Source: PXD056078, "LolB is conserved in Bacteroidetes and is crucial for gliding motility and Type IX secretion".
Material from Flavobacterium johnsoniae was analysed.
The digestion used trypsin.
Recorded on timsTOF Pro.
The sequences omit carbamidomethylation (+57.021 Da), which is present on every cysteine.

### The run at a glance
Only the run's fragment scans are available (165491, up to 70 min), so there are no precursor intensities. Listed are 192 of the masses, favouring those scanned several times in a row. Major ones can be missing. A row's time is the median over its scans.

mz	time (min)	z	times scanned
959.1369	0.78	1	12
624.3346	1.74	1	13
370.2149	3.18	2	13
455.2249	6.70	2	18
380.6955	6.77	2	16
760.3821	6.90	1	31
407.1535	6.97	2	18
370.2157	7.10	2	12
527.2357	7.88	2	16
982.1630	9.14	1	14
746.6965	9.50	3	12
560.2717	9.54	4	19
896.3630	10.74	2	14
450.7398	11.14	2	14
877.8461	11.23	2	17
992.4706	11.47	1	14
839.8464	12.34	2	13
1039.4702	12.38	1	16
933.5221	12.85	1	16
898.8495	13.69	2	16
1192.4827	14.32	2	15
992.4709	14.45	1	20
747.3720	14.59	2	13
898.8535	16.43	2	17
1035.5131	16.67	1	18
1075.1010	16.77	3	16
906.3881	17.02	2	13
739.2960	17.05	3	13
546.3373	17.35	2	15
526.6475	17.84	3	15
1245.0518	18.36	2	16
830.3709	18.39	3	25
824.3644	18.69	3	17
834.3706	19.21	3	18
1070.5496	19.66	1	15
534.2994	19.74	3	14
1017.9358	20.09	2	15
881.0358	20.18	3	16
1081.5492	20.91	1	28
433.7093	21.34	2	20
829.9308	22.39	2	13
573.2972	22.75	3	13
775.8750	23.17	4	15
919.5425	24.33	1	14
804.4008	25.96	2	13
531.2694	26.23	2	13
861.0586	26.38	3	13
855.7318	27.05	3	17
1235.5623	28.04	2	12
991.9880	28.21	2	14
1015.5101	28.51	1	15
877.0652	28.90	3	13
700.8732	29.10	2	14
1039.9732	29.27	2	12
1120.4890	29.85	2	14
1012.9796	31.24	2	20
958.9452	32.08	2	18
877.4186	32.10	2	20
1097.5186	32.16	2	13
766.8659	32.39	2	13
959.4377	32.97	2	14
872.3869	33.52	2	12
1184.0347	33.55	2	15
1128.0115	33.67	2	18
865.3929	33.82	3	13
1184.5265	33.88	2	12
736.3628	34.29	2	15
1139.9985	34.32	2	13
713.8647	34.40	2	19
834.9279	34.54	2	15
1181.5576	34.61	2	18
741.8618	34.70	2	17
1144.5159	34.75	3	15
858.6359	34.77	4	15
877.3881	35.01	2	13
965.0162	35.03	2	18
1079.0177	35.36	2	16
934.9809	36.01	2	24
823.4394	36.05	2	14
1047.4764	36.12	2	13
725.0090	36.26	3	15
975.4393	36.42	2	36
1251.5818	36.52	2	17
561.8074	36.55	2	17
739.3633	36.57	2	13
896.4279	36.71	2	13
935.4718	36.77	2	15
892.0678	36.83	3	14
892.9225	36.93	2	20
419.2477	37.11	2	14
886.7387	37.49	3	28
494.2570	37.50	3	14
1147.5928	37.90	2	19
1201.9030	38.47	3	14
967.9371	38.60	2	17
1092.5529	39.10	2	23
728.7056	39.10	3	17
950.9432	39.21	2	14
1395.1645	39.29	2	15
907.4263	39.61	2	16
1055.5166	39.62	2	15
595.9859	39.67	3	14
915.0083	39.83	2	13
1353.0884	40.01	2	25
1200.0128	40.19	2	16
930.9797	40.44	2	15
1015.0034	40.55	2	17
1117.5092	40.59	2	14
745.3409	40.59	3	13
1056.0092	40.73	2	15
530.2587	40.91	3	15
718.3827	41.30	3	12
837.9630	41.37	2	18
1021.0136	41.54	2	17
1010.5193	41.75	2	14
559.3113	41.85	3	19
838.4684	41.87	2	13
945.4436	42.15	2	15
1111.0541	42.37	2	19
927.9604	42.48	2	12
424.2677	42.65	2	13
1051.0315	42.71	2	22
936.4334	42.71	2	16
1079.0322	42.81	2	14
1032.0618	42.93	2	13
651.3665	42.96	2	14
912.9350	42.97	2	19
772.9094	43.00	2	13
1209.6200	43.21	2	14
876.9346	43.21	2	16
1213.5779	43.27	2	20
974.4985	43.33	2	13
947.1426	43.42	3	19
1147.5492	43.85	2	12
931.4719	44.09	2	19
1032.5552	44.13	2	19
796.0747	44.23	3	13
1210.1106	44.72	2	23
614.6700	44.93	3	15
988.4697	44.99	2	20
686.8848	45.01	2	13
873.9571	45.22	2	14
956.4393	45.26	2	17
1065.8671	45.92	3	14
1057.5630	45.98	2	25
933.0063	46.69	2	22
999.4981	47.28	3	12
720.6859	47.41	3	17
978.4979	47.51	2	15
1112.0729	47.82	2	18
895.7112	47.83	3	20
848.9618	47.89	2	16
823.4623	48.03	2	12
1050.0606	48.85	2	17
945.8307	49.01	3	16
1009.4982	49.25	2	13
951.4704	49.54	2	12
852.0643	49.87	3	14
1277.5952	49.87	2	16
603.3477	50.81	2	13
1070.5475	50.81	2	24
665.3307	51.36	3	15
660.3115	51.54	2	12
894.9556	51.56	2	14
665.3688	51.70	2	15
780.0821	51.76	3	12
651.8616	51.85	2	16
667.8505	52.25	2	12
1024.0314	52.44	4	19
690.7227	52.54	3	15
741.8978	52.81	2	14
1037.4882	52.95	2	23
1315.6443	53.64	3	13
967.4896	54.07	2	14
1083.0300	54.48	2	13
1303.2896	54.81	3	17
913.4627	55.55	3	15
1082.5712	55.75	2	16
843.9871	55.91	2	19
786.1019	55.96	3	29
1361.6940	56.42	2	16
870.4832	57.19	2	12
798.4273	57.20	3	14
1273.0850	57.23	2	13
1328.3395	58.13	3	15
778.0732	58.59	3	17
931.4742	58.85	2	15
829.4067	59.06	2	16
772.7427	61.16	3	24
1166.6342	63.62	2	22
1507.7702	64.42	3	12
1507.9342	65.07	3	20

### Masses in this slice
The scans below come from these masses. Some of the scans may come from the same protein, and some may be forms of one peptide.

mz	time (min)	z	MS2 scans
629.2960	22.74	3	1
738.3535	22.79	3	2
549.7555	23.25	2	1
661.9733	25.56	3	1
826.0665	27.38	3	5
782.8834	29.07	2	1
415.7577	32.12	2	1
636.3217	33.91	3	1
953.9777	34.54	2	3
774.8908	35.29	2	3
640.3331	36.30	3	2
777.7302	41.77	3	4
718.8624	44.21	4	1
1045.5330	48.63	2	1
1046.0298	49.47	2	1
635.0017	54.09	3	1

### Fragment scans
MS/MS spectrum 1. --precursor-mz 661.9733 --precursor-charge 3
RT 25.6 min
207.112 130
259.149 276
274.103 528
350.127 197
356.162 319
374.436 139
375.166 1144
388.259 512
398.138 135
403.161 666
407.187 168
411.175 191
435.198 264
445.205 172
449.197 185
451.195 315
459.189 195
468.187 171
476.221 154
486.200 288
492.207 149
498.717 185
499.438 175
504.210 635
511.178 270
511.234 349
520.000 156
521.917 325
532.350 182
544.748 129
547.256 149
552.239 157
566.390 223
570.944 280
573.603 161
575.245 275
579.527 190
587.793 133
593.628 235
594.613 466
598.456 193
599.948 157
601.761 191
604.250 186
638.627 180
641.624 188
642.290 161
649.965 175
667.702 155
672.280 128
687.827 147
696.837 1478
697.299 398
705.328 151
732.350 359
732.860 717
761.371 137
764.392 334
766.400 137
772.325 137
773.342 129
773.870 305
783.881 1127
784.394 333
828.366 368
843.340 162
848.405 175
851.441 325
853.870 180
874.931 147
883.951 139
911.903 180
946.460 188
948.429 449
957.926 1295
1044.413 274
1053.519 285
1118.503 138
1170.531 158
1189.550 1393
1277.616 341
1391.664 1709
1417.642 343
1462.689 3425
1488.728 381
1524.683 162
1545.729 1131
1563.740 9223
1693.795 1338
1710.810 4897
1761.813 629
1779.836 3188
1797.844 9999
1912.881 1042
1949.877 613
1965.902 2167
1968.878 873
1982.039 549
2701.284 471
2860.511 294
Fragment assignments:
ion	m/z
y3 +IQK	388.259
y6 +NFD	764.392
y7 +S	851.441
y9 +TT	1053.519
y11 +SH	1277.616
y12 +N	1391.664
y13 +A	1462.689
y14 +T	1563.740
y15 +F	1710.810
y15+++	570.944
y16 +S	1797.844
y16+++	599.948
y17 +D	1912.881
b3 +ADS	274.103
y12-NH3++	687.827
y14-H2O	1545.729
y14-NH3++	773.870
y15-NH3	1693.795
y16-H2O	1779.836
y17-NH3++	948.429
b4-H2O	403.161
b5-H2O	504.210
b6-H2O	575.245
b12-H2O++	601.761
Top candidate: ADSFTANSHTTSNFDIQK
Match probability: 0.99
Other candidates: none
Source protein: acyl-CoA oxidase (Fjoh_3394, A5FEF7)

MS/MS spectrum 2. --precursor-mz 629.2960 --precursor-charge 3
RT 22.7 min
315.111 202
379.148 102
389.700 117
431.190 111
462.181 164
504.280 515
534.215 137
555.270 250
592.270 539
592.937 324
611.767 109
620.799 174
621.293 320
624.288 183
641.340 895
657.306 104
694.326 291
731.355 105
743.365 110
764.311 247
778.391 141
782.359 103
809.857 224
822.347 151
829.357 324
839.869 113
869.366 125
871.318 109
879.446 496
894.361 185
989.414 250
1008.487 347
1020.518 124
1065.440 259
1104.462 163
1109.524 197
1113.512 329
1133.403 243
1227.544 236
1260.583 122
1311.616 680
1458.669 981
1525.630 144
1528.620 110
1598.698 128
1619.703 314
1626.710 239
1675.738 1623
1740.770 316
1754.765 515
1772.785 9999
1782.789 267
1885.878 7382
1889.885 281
Fragment assignments:
ion	m/z
y5	504.280
y6 +H	641.340
y7 +H	778.391
y7++	389.700
y8 +T	879.446
y9 +E	1008.487
y10 +T	1109.524
y10++	555.270
y11++ +M	620.799
y12 +A	1311.616
y13 +F	1458.669
y14++ +C	809.857
y15 +G	1675.738
y16 +P	1772.785
y15-H2O++	829.357
y16-H2O	1754.765
b9-H2O	989.414
b11-H2O	1227.544
precursor	1885.878
int PGC	315.111
int PGCF	462.181
Top candidate: LPGCFAMTETHHGSNVK
Match probability: 0.99
Other candidates: none
Source protein: acyl-CoA oxidase (Fjoh_3394, A5FEF7)

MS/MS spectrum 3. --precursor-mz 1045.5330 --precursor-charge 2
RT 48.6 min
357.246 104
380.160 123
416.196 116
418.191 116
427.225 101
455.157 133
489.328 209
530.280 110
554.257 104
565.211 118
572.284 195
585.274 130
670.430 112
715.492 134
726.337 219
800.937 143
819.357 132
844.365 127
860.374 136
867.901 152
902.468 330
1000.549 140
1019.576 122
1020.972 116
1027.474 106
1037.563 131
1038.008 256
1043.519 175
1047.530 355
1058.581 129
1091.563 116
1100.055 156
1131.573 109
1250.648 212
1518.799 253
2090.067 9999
Fragment assignments:
ion	m/z
y3 +IPK	357.246
y14	1518.799
b4	416.196
b6 +GV	572.284
y9-H2O	1000.549
precursor	2090.067
Top candidate: MGLNGVDNGTISFDNVVIPK
Match probability: 0.60
Other candidates: none
Source protein: acyl-CoA oxidase (Fjoh_3394, A5FEF7), if the peptide is right

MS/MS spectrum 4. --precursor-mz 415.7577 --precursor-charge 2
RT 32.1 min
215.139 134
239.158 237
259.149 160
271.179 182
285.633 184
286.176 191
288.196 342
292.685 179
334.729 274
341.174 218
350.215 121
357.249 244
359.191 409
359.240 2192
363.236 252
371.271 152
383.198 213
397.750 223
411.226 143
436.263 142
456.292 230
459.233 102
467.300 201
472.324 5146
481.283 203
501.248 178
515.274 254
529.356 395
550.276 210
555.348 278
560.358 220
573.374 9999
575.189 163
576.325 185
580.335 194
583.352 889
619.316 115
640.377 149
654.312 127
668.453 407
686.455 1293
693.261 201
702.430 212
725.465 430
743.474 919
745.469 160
Fragment assignments:
ion	m/z
y3 +AIR	359.240
y4 +I	472.324
y5 +T	573.374
y6 +L	686.455
y7 +G	743.474
b4	359.191
y2-NH3	271.179
y6-H2O	668.453
y6-H2O++	334.729
y7-H2O	725.465
y7-H2O++	363.236
int LT	215.139
int TIA	286.176
Top candidate: SGLTIAIR
Match probability: 0.99
Other candidates: none
Source protein: acyl-CoA oxidase (Fjoh_3394, A5FEF7)

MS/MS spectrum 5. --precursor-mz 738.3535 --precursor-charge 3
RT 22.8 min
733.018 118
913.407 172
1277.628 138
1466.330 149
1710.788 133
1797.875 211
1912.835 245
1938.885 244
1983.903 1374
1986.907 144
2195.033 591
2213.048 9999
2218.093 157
Fragment assignments:
ion	m/z
y11	1277.628
y16	1797.875
y17 +D	1912.835
y18 +A	1983.903
b16	1710.788
b17++ +D	913.407
b18 +I	1938.885
precursor	2213.048
Top candidate: TKADSFTANSHTTSNFDIQK
Match probability: 0.90
Other candidates: none
Source protein: acyl-CoA oxidase (Fjoh_3394, A5FEF7)

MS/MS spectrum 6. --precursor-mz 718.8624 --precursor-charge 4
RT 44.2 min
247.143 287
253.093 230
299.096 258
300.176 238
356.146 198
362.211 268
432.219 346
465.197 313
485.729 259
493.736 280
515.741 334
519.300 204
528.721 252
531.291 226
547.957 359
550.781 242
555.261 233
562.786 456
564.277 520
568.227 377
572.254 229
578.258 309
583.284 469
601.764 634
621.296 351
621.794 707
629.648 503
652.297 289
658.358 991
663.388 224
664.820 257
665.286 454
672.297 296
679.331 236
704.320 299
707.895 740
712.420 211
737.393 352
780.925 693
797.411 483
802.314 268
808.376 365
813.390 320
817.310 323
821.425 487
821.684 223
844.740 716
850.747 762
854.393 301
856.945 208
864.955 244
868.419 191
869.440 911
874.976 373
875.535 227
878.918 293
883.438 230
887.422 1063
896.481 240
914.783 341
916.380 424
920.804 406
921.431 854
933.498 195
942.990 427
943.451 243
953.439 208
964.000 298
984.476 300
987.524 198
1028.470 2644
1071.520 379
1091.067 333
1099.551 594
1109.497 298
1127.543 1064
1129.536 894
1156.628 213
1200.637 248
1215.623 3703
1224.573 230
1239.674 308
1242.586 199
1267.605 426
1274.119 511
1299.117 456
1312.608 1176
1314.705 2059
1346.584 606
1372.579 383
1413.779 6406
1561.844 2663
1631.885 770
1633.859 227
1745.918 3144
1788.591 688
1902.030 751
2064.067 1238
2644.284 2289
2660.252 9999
Fragment assignments:
ion	m/z
y11	1215.623
y12 +V	1314.705
y13 +V	1413.779
y14++ +F	780.925
y15 +A	1631.885
y16 +N	1745.918
y18 +GV	1902.030
y23++	1274.119
y24 +I	2660.252
y24+++	887.422
b7	808.376
b9 +YG	1028.470
b10 +V	1127.543
b10++	564.277
b11++ +N	621.296
b12 +A	1312.608
y10-H2O++	550.781
y16-NH3++	864.955
y18-NH3++	942.990
b8-H2O	953.439
b10-H2O++	555.261
b11-NH3	1224.573
b16-NH3++	869.440
a10	1099.551
int FV	247.143
int DH	253.093
Top candidate: LVIDDHDYGVNAFVVPLRDTDGNTVK
Match probability: 0.90
Other candidates: none
Source protein: acyl-CoA oxidase (Fjoh_3394, A5FEF7)

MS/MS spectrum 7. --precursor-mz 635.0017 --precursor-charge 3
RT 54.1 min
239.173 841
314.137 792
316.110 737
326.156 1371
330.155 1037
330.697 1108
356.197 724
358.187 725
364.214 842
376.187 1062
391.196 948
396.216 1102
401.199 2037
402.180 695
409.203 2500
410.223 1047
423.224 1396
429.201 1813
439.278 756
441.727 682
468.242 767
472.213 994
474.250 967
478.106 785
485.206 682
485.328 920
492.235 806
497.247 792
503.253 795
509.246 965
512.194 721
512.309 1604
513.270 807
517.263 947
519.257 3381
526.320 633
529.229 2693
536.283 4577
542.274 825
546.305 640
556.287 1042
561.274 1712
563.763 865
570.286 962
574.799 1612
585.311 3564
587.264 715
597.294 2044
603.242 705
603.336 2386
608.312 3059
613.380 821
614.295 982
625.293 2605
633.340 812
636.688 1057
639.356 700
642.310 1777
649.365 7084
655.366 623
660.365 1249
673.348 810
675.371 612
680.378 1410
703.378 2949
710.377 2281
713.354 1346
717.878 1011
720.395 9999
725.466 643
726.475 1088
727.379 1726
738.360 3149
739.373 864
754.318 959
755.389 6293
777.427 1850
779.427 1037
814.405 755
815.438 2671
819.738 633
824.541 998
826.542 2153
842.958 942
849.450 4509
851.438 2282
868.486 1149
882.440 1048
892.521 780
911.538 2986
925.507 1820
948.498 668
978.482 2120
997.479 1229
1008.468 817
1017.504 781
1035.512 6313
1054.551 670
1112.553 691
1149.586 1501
Fragment assignments:
ion	m/z
y4	536.283
y5 +L	649.365
y6 +A	720.395
y7 +E	849.450
y8 +E	978.482
y9 +G	1035.512
y10++ +L	574.799
b4	472.213
b6 +LG	642.310
b7 +I	755.389
b8 +L	868.486
b9 +G	925.507
b10 +E	1054.551
y3-NH3	391.196
y4-NH3	519.257
y6-NH3	703.378
y9-H2O	1017.504
y9-H2O++	509.246
b6-NH3	625.293
b7-NH3	738.360
b8-NH3	851.438
int LGEE	429.201
Top candidate: LENDLGILGEEALQNFK
Match probability: 0.99
Other candidates: none
Source protein: acyl-CoA oxidase (Fjoh_3394, A5FEF7)

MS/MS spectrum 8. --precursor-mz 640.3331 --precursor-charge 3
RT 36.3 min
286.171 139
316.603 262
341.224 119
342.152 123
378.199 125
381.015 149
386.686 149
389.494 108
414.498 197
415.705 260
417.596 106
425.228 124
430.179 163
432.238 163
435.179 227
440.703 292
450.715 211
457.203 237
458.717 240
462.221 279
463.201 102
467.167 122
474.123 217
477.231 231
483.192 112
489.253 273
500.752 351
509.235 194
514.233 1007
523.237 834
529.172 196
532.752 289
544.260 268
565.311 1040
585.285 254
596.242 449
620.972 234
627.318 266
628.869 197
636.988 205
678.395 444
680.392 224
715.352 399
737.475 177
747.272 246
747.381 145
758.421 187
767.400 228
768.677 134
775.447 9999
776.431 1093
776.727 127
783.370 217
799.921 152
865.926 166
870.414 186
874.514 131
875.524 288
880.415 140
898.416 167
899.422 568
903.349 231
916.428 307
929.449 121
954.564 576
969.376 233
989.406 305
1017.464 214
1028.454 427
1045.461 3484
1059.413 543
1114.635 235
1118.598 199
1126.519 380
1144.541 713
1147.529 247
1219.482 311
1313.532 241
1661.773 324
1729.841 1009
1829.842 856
Fragment assignments:
ion	m/z
y4	565.311
y5 +I	678.395
y6 +P	775.447
y7 +V	874.514
b3 +RQF	432.238
b4 +G	489.253
b6 +PE	715.352
b7++ +G	386.686
b9 +GS	916.428
b9++	458.717
b10 +E	1045.461
b10++	523.237
b11 +V	1144.541
y6-NH3	758.421
b9-H2O	898.416
b10-NH3	1028.454
b10-H2O++	514.233
b11-H2O	1126.519
Top candidate: RQFGPEGGSEVPILNYR
Match probability: 0.99
Other candidates: none
Source protein: acyl-CoA oxidase (Fjoh_3394, A5FEF7)

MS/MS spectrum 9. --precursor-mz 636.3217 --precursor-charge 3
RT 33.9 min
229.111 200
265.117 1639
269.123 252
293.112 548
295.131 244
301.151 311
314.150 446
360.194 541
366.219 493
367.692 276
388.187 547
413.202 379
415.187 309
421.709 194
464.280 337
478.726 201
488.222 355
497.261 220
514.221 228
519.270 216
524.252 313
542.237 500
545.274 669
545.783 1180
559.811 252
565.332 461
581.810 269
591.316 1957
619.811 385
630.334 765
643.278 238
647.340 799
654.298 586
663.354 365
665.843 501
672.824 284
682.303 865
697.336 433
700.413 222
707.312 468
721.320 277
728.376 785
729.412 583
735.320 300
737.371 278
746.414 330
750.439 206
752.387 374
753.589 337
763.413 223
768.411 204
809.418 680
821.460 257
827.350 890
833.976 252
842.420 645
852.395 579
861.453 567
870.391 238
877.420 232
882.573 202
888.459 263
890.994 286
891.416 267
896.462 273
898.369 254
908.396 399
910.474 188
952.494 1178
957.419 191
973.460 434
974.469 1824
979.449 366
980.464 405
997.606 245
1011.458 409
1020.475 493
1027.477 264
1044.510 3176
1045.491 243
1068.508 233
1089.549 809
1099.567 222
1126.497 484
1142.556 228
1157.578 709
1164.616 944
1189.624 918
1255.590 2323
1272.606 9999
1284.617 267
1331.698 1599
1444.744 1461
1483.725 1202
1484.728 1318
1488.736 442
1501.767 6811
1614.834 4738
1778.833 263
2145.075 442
Fragment assignments:
ion	m/z
y4	464.280
y5 +T	565.332
y9	952.494
y10 +H	1089.549
y10++	545.274
y12++ +AV	630.334
y13++ +A	665.843
y14 +N	1444.744
y15 +G	1501.767
y16 +I	1614.834
b2 +EY	293.112
y15-H2O	1483.725
y15-NH3	1484.728
b3-H2O	388.187
a2	265.117
Top candidate: EYIGNAAVHGQMATVFAK
Match probability: 0.99
Other candidates: none
Source protein: acyl-CoA oxidase (Fjoh_3394, A5FEF7)

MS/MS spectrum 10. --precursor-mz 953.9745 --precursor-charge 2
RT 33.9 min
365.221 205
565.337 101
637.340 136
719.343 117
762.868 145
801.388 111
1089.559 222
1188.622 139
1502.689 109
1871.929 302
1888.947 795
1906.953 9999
Fragment assignments:
ion	m/z
y3 +FAK	365.221
y5 +TV	565.337
y10	1089.559
y11 +V	1188.622
b7	719.343
b8-NH3	801.388
b15-H2O++	762.868
precursor	1906.953
Top candidate: EYIGNAAVHGQMATVFAK
Match probability: 0.60
Other candidates: none
Source protein: acyl-CoA oxidase (Fjoh_3394, A5FEF7), if the peptide is right

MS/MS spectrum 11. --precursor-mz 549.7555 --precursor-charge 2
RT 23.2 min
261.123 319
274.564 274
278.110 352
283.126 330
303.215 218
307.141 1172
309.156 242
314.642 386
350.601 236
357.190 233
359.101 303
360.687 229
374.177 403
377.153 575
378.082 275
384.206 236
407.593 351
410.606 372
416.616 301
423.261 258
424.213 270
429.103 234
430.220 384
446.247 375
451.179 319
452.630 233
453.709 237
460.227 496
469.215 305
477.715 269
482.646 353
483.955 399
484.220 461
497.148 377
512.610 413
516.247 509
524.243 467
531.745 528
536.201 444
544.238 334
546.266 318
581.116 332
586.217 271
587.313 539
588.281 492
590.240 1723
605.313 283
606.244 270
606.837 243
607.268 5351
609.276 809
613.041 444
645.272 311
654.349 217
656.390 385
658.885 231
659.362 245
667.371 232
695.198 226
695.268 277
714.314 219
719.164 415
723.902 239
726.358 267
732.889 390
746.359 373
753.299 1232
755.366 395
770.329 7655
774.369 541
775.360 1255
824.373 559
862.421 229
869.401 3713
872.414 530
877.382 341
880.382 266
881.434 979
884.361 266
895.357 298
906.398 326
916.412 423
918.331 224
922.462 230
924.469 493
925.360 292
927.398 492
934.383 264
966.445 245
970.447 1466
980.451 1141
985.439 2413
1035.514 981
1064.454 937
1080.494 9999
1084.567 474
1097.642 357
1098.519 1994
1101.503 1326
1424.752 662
Fragment assignments:
ion	m/z
y2 +CK	307.141
y4 +NW	607.268
y5 +Y	770.329
y6 +V	869.401
y7 +T	970.447
y4-NH3	590.240
y5-NH3	753.299
y5-NH3++	377.153
b5-H2O	588.281
b6-H2O	774.369
b7-H2O	934.383
Top candidate: QTVYNWCK
Match probability: 0.99
Other candidates: none
Source protein: acyl-CoA oxidase (Fjoh_3394, A5FEF7)

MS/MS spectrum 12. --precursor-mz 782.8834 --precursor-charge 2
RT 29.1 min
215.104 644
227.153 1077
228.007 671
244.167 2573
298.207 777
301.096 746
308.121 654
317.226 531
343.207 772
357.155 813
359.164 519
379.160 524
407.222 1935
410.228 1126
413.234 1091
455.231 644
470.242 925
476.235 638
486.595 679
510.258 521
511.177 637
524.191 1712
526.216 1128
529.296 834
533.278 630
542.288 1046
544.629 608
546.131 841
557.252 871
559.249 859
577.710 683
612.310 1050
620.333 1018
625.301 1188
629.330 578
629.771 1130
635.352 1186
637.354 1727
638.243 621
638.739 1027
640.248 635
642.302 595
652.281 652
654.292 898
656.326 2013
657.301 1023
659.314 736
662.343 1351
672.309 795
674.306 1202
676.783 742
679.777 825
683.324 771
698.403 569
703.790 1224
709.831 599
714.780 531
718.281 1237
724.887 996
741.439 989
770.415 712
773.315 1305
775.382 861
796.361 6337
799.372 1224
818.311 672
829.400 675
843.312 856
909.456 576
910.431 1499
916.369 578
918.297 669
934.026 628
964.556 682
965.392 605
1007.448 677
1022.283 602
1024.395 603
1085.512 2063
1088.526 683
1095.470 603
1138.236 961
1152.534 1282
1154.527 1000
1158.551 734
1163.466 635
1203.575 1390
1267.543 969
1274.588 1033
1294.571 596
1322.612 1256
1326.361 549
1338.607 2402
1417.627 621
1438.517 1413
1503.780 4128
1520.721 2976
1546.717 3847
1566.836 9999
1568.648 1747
Fragment assignments:
ion	m/z
y2 +PK	244.167
y3 +Y	407.222
y5 +M(ox)A	625.301
y7 +GN	796.361
y8 +L	909.456
y8++	455.231
y10 +EN	1152.534
y11 +D	1267.543
y12 +A	1338.607
b3 +ILA	298.207
b4 +D	413.234
b5 +E	542.288
b6 +N	656.326
b11	1158.551
Top candidate: ILADENLGNM(ox)AYPK
Match probability: 0.99
Other candidates: none
Source protein: acyl-CoA oxidase (Fjoh_3394, A5FEF7)

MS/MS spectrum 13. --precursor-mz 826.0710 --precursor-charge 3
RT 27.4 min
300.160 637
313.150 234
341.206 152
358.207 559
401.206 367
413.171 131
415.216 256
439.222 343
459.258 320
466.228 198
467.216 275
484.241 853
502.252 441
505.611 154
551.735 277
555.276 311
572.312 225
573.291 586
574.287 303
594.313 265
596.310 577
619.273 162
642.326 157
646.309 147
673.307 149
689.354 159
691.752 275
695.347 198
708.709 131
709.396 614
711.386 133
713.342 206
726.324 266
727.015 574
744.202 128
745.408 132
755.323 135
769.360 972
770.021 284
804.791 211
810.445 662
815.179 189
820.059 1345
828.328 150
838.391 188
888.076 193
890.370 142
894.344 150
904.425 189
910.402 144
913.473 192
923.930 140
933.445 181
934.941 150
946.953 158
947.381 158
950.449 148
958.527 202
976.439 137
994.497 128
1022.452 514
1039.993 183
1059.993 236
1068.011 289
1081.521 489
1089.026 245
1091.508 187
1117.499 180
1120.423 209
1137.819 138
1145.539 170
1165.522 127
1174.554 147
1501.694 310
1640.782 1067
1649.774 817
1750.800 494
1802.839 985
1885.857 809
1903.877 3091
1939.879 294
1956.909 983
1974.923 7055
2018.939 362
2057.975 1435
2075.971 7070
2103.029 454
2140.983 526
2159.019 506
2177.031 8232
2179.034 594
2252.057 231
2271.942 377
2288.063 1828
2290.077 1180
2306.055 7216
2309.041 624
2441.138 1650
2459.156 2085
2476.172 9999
Fragment assignments:
ion	m/z
y3 +PNK	358.207
y4 +T	459.258
y5 +H	596.310
y6 +I	709.396
y7 +T	810.445
y15	1802.839
y16 +T	1903.877
y17 +A	1974.923
y18 +T	2075.971
y19 +T	2177.031
y19++	1089.026
y20 +E	2306.055
y20+++	769.360
b3 +GLE	300.160
b4 +T	401.206
b5 +T	502.252
b6 +A	573.291
b19++	1059.993
b21++ +PN	1165.522
y11-H2O++	642.326
y16-H2O	1885.857
y17-H2O	1956.909
y18-H2O	2057.975
y19-H2O	2159.019
y20-H2O	2288.063
b5-H2O	484.241
b6-H2O	555.276
b9-H2O	933.445
precursor-H2O+++	820.059
precursor	2476.172
int TPN	313.150
Top candidate: GLETTATYNHSDQTFTIHTPNK
Match probability: 0.90
Other candidates: none
Source protein: acyl-CoA oxidase (Fjoh_3394, A5FEF7)

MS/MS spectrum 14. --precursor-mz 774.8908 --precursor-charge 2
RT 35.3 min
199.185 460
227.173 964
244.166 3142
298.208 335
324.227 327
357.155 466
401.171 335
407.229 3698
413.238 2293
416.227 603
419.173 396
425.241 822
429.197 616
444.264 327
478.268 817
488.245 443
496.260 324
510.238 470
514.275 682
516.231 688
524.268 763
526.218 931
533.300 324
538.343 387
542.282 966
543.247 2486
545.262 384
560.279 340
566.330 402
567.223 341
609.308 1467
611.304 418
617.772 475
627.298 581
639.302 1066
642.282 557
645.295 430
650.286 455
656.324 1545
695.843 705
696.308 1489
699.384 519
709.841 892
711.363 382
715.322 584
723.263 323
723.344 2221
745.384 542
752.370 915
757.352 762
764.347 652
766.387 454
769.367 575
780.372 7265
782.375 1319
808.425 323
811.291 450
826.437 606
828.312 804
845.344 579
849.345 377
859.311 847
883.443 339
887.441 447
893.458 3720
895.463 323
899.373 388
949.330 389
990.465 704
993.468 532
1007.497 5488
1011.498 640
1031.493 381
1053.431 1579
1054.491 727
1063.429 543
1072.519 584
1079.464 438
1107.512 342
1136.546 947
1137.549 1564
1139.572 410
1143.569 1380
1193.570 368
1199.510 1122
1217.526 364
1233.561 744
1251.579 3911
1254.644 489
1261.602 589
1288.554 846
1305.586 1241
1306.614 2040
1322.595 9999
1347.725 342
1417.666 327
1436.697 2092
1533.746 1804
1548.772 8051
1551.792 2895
Relative to scan 12, this peptide measures about 15.99 Da lighter. The peaks in common include that scan's b3, b4, b5, b6, y2 and y3. Moved by the same mass: scan 12's y5 to 609.308, y7 to 780.372, y8 to 893.458, y10 to 1136.546, y11 to 1251.579.
Fragment assignments:
ion	m/z
y2 +PK	244.166
y3 +Y	407.229
y4 +A	478.268
y5 +M	609.308
y6 +N	723.344
y7 +G	780.372
y8 +L	893.458
y9 +N	1007.497
y10 +E	1136.546
y11 +D	1251.579
y12 +A	1322.595
b2 +IL	227.173
b3 +A	298.208
b4 +D	413.238
b5 +E	542.282
b6 +N	656.324
b8 +LG	826.437
y9-NH3	990.465
y11-H2O	1233.561
y11-NH3++	617.772
y12-NH3	1305.586
y13-H2O	1417.666
y13-NH3++	709.841
b5-H2O	524.268
b6-NH3	639.302
b7-NH3	752.370
b8-H2O	808.425
b10-NH3	1054.491
precursor-NH3++	766.387
precursor	1548.772
int LADE	429.197
Top candidate: ILADENLGNMAYPK
Match probability: 0.99
Other candidates: none
Source protein: acyl-CoA oxidase (Fjoh_3394, A5FEF7)

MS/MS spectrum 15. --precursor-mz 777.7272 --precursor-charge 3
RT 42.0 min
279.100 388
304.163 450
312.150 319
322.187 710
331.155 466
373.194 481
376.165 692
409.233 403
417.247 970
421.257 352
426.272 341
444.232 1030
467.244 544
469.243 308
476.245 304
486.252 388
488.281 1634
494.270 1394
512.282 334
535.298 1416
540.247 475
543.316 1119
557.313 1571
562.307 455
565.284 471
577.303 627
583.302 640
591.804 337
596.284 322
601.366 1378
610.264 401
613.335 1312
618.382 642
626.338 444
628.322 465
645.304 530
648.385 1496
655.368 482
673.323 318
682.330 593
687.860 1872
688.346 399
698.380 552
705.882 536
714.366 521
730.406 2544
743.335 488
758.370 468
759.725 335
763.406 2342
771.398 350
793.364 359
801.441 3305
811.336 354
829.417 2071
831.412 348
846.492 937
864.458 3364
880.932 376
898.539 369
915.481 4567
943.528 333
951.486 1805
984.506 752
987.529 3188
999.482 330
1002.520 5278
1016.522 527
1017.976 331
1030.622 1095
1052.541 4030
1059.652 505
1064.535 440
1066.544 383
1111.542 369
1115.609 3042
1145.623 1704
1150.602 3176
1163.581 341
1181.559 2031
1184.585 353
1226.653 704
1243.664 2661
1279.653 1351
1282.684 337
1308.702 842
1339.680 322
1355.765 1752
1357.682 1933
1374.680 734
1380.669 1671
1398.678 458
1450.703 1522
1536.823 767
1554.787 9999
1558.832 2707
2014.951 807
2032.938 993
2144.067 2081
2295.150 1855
Fragment assignments:
ion	m/z
y2 +FR	322.187
y3 +V	421.257
y4 +N	535.298
y5 +I	648.385
y6 +D	763.406
y7 +T	864.458
y8 +S	951.486
y8++	476.245
y9 +T	1052.541
y10 +E	1181.559
b5	543.316
b9	987.529
b9++	494.270
b10 +Y	1150.602
b11 +E	1279.653
b12 +T	1380.669
y8-H2O++	467.244
y10-H2O	1163.581
y12-NH3	1398.678
y17-NH3	2014.951
y18-NH3++	1064.535
b12-NH3++	682.330
b13-NH3	1450.703
Top candidate: SVISRPEFAYETSTDINVFR
Match probability: 0.99
Other candidates: none
Source protein: acyl-CoA oxidase (Fjoh_3394, A5FEF7)

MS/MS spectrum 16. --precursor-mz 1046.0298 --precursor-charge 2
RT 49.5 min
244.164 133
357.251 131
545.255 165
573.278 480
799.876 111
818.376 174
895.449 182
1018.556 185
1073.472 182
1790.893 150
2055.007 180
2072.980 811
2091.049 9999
Fragment assignments:
ion	m/z
y2 +PK	244.164
y3 +I	357.251
y9	1018.556
y17++	895.449
b6	573.278
b11	1073.472
precursor	2091.049
Top candidate: MGLN(deam)GVDNGTISFDNVVIPK
Match probability: 0.65
Other candidates: MGLNGVDN(deam)GTISFDNVVIPK, 0.15
Source protein: acyl-CoA oxidase (Fjoh_3394, A5FEF7)

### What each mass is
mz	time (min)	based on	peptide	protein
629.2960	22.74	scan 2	LPGCFAMTETHHGSNVK	acyl-CoA oxidase (A5FEF7)
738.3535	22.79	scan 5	TKADSFTANSHTTSNFDIQK	acyl-CoA oxidase (A5FEF7)
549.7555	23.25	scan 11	QTVYNWCK	acyl-CoA oxidase (A5FEF7)
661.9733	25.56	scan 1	ADSFTANSHTTSNFDIQK	acyl-CoA oxidase (A5FEF7)
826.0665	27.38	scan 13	GLETTATYNHSDQTFTIHTPNK	acyl-CoA oxidase (A5FEF7)
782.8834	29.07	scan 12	ILADENLGNM(ox)AYPK	acyl-CoA oxidase (A5FEF7)
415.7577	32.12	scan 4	SGLTIAIR	acyl-CoA oxidase (A5FEF7)
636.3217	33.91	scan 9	EYIGNAAVHGQMATVFAK	acyl-CoA oxidase (A5FEF7)
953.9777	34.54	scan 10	EYIGNAAVHGQMATVFAK (uncertain)	acyl-CoA oxidase (A5FEF7), if the peptide is right
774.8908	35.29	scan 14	ILADENLGNMAYPK	acyl-CoA oxidase (A5FEF7)
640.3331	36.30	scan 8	RQFGPEGGSEVPILNYR	acyl-CoA oxidase (A5FEF7)
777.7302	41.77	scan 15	SVISRPEFAYETSTDINVFR	acyl-CoA oxidase (A5FEF7)
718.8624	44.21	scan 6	LVIDDHDYGVNAFVVPLRDTDGNTVK	acyl-CoA oxidase (A5FEF7)
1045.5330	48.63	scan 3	MGLNGVDNGTISFDNVVIPK (uncertain)	acyl-CoA oxidase (A5FEF7), if the peptide is right
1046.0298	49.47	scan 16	MGLN(deam)GVDNGTISFDNVVIPK (site uncertain)	acyl-CoA oxidase (A5FEF7)
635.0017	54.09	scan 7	LENDLGILGEEALQNFK	acyl-CoA oxidase (A5FEF7)

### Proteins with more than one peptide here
- Scans 1, 2, 4, 5, 6, 7, 8, 9, 11, 12, 13, 14, 15 and 16: 13 peptides of acyl-CoA oxidase (Fjoh_3394, A5FEF7). These scans cover residues 107-143, 161-202, 263-301, 306-349, 360-379, 430-437 and 443-459 of its 752 residues. Scans 3 and 10 may belong here too.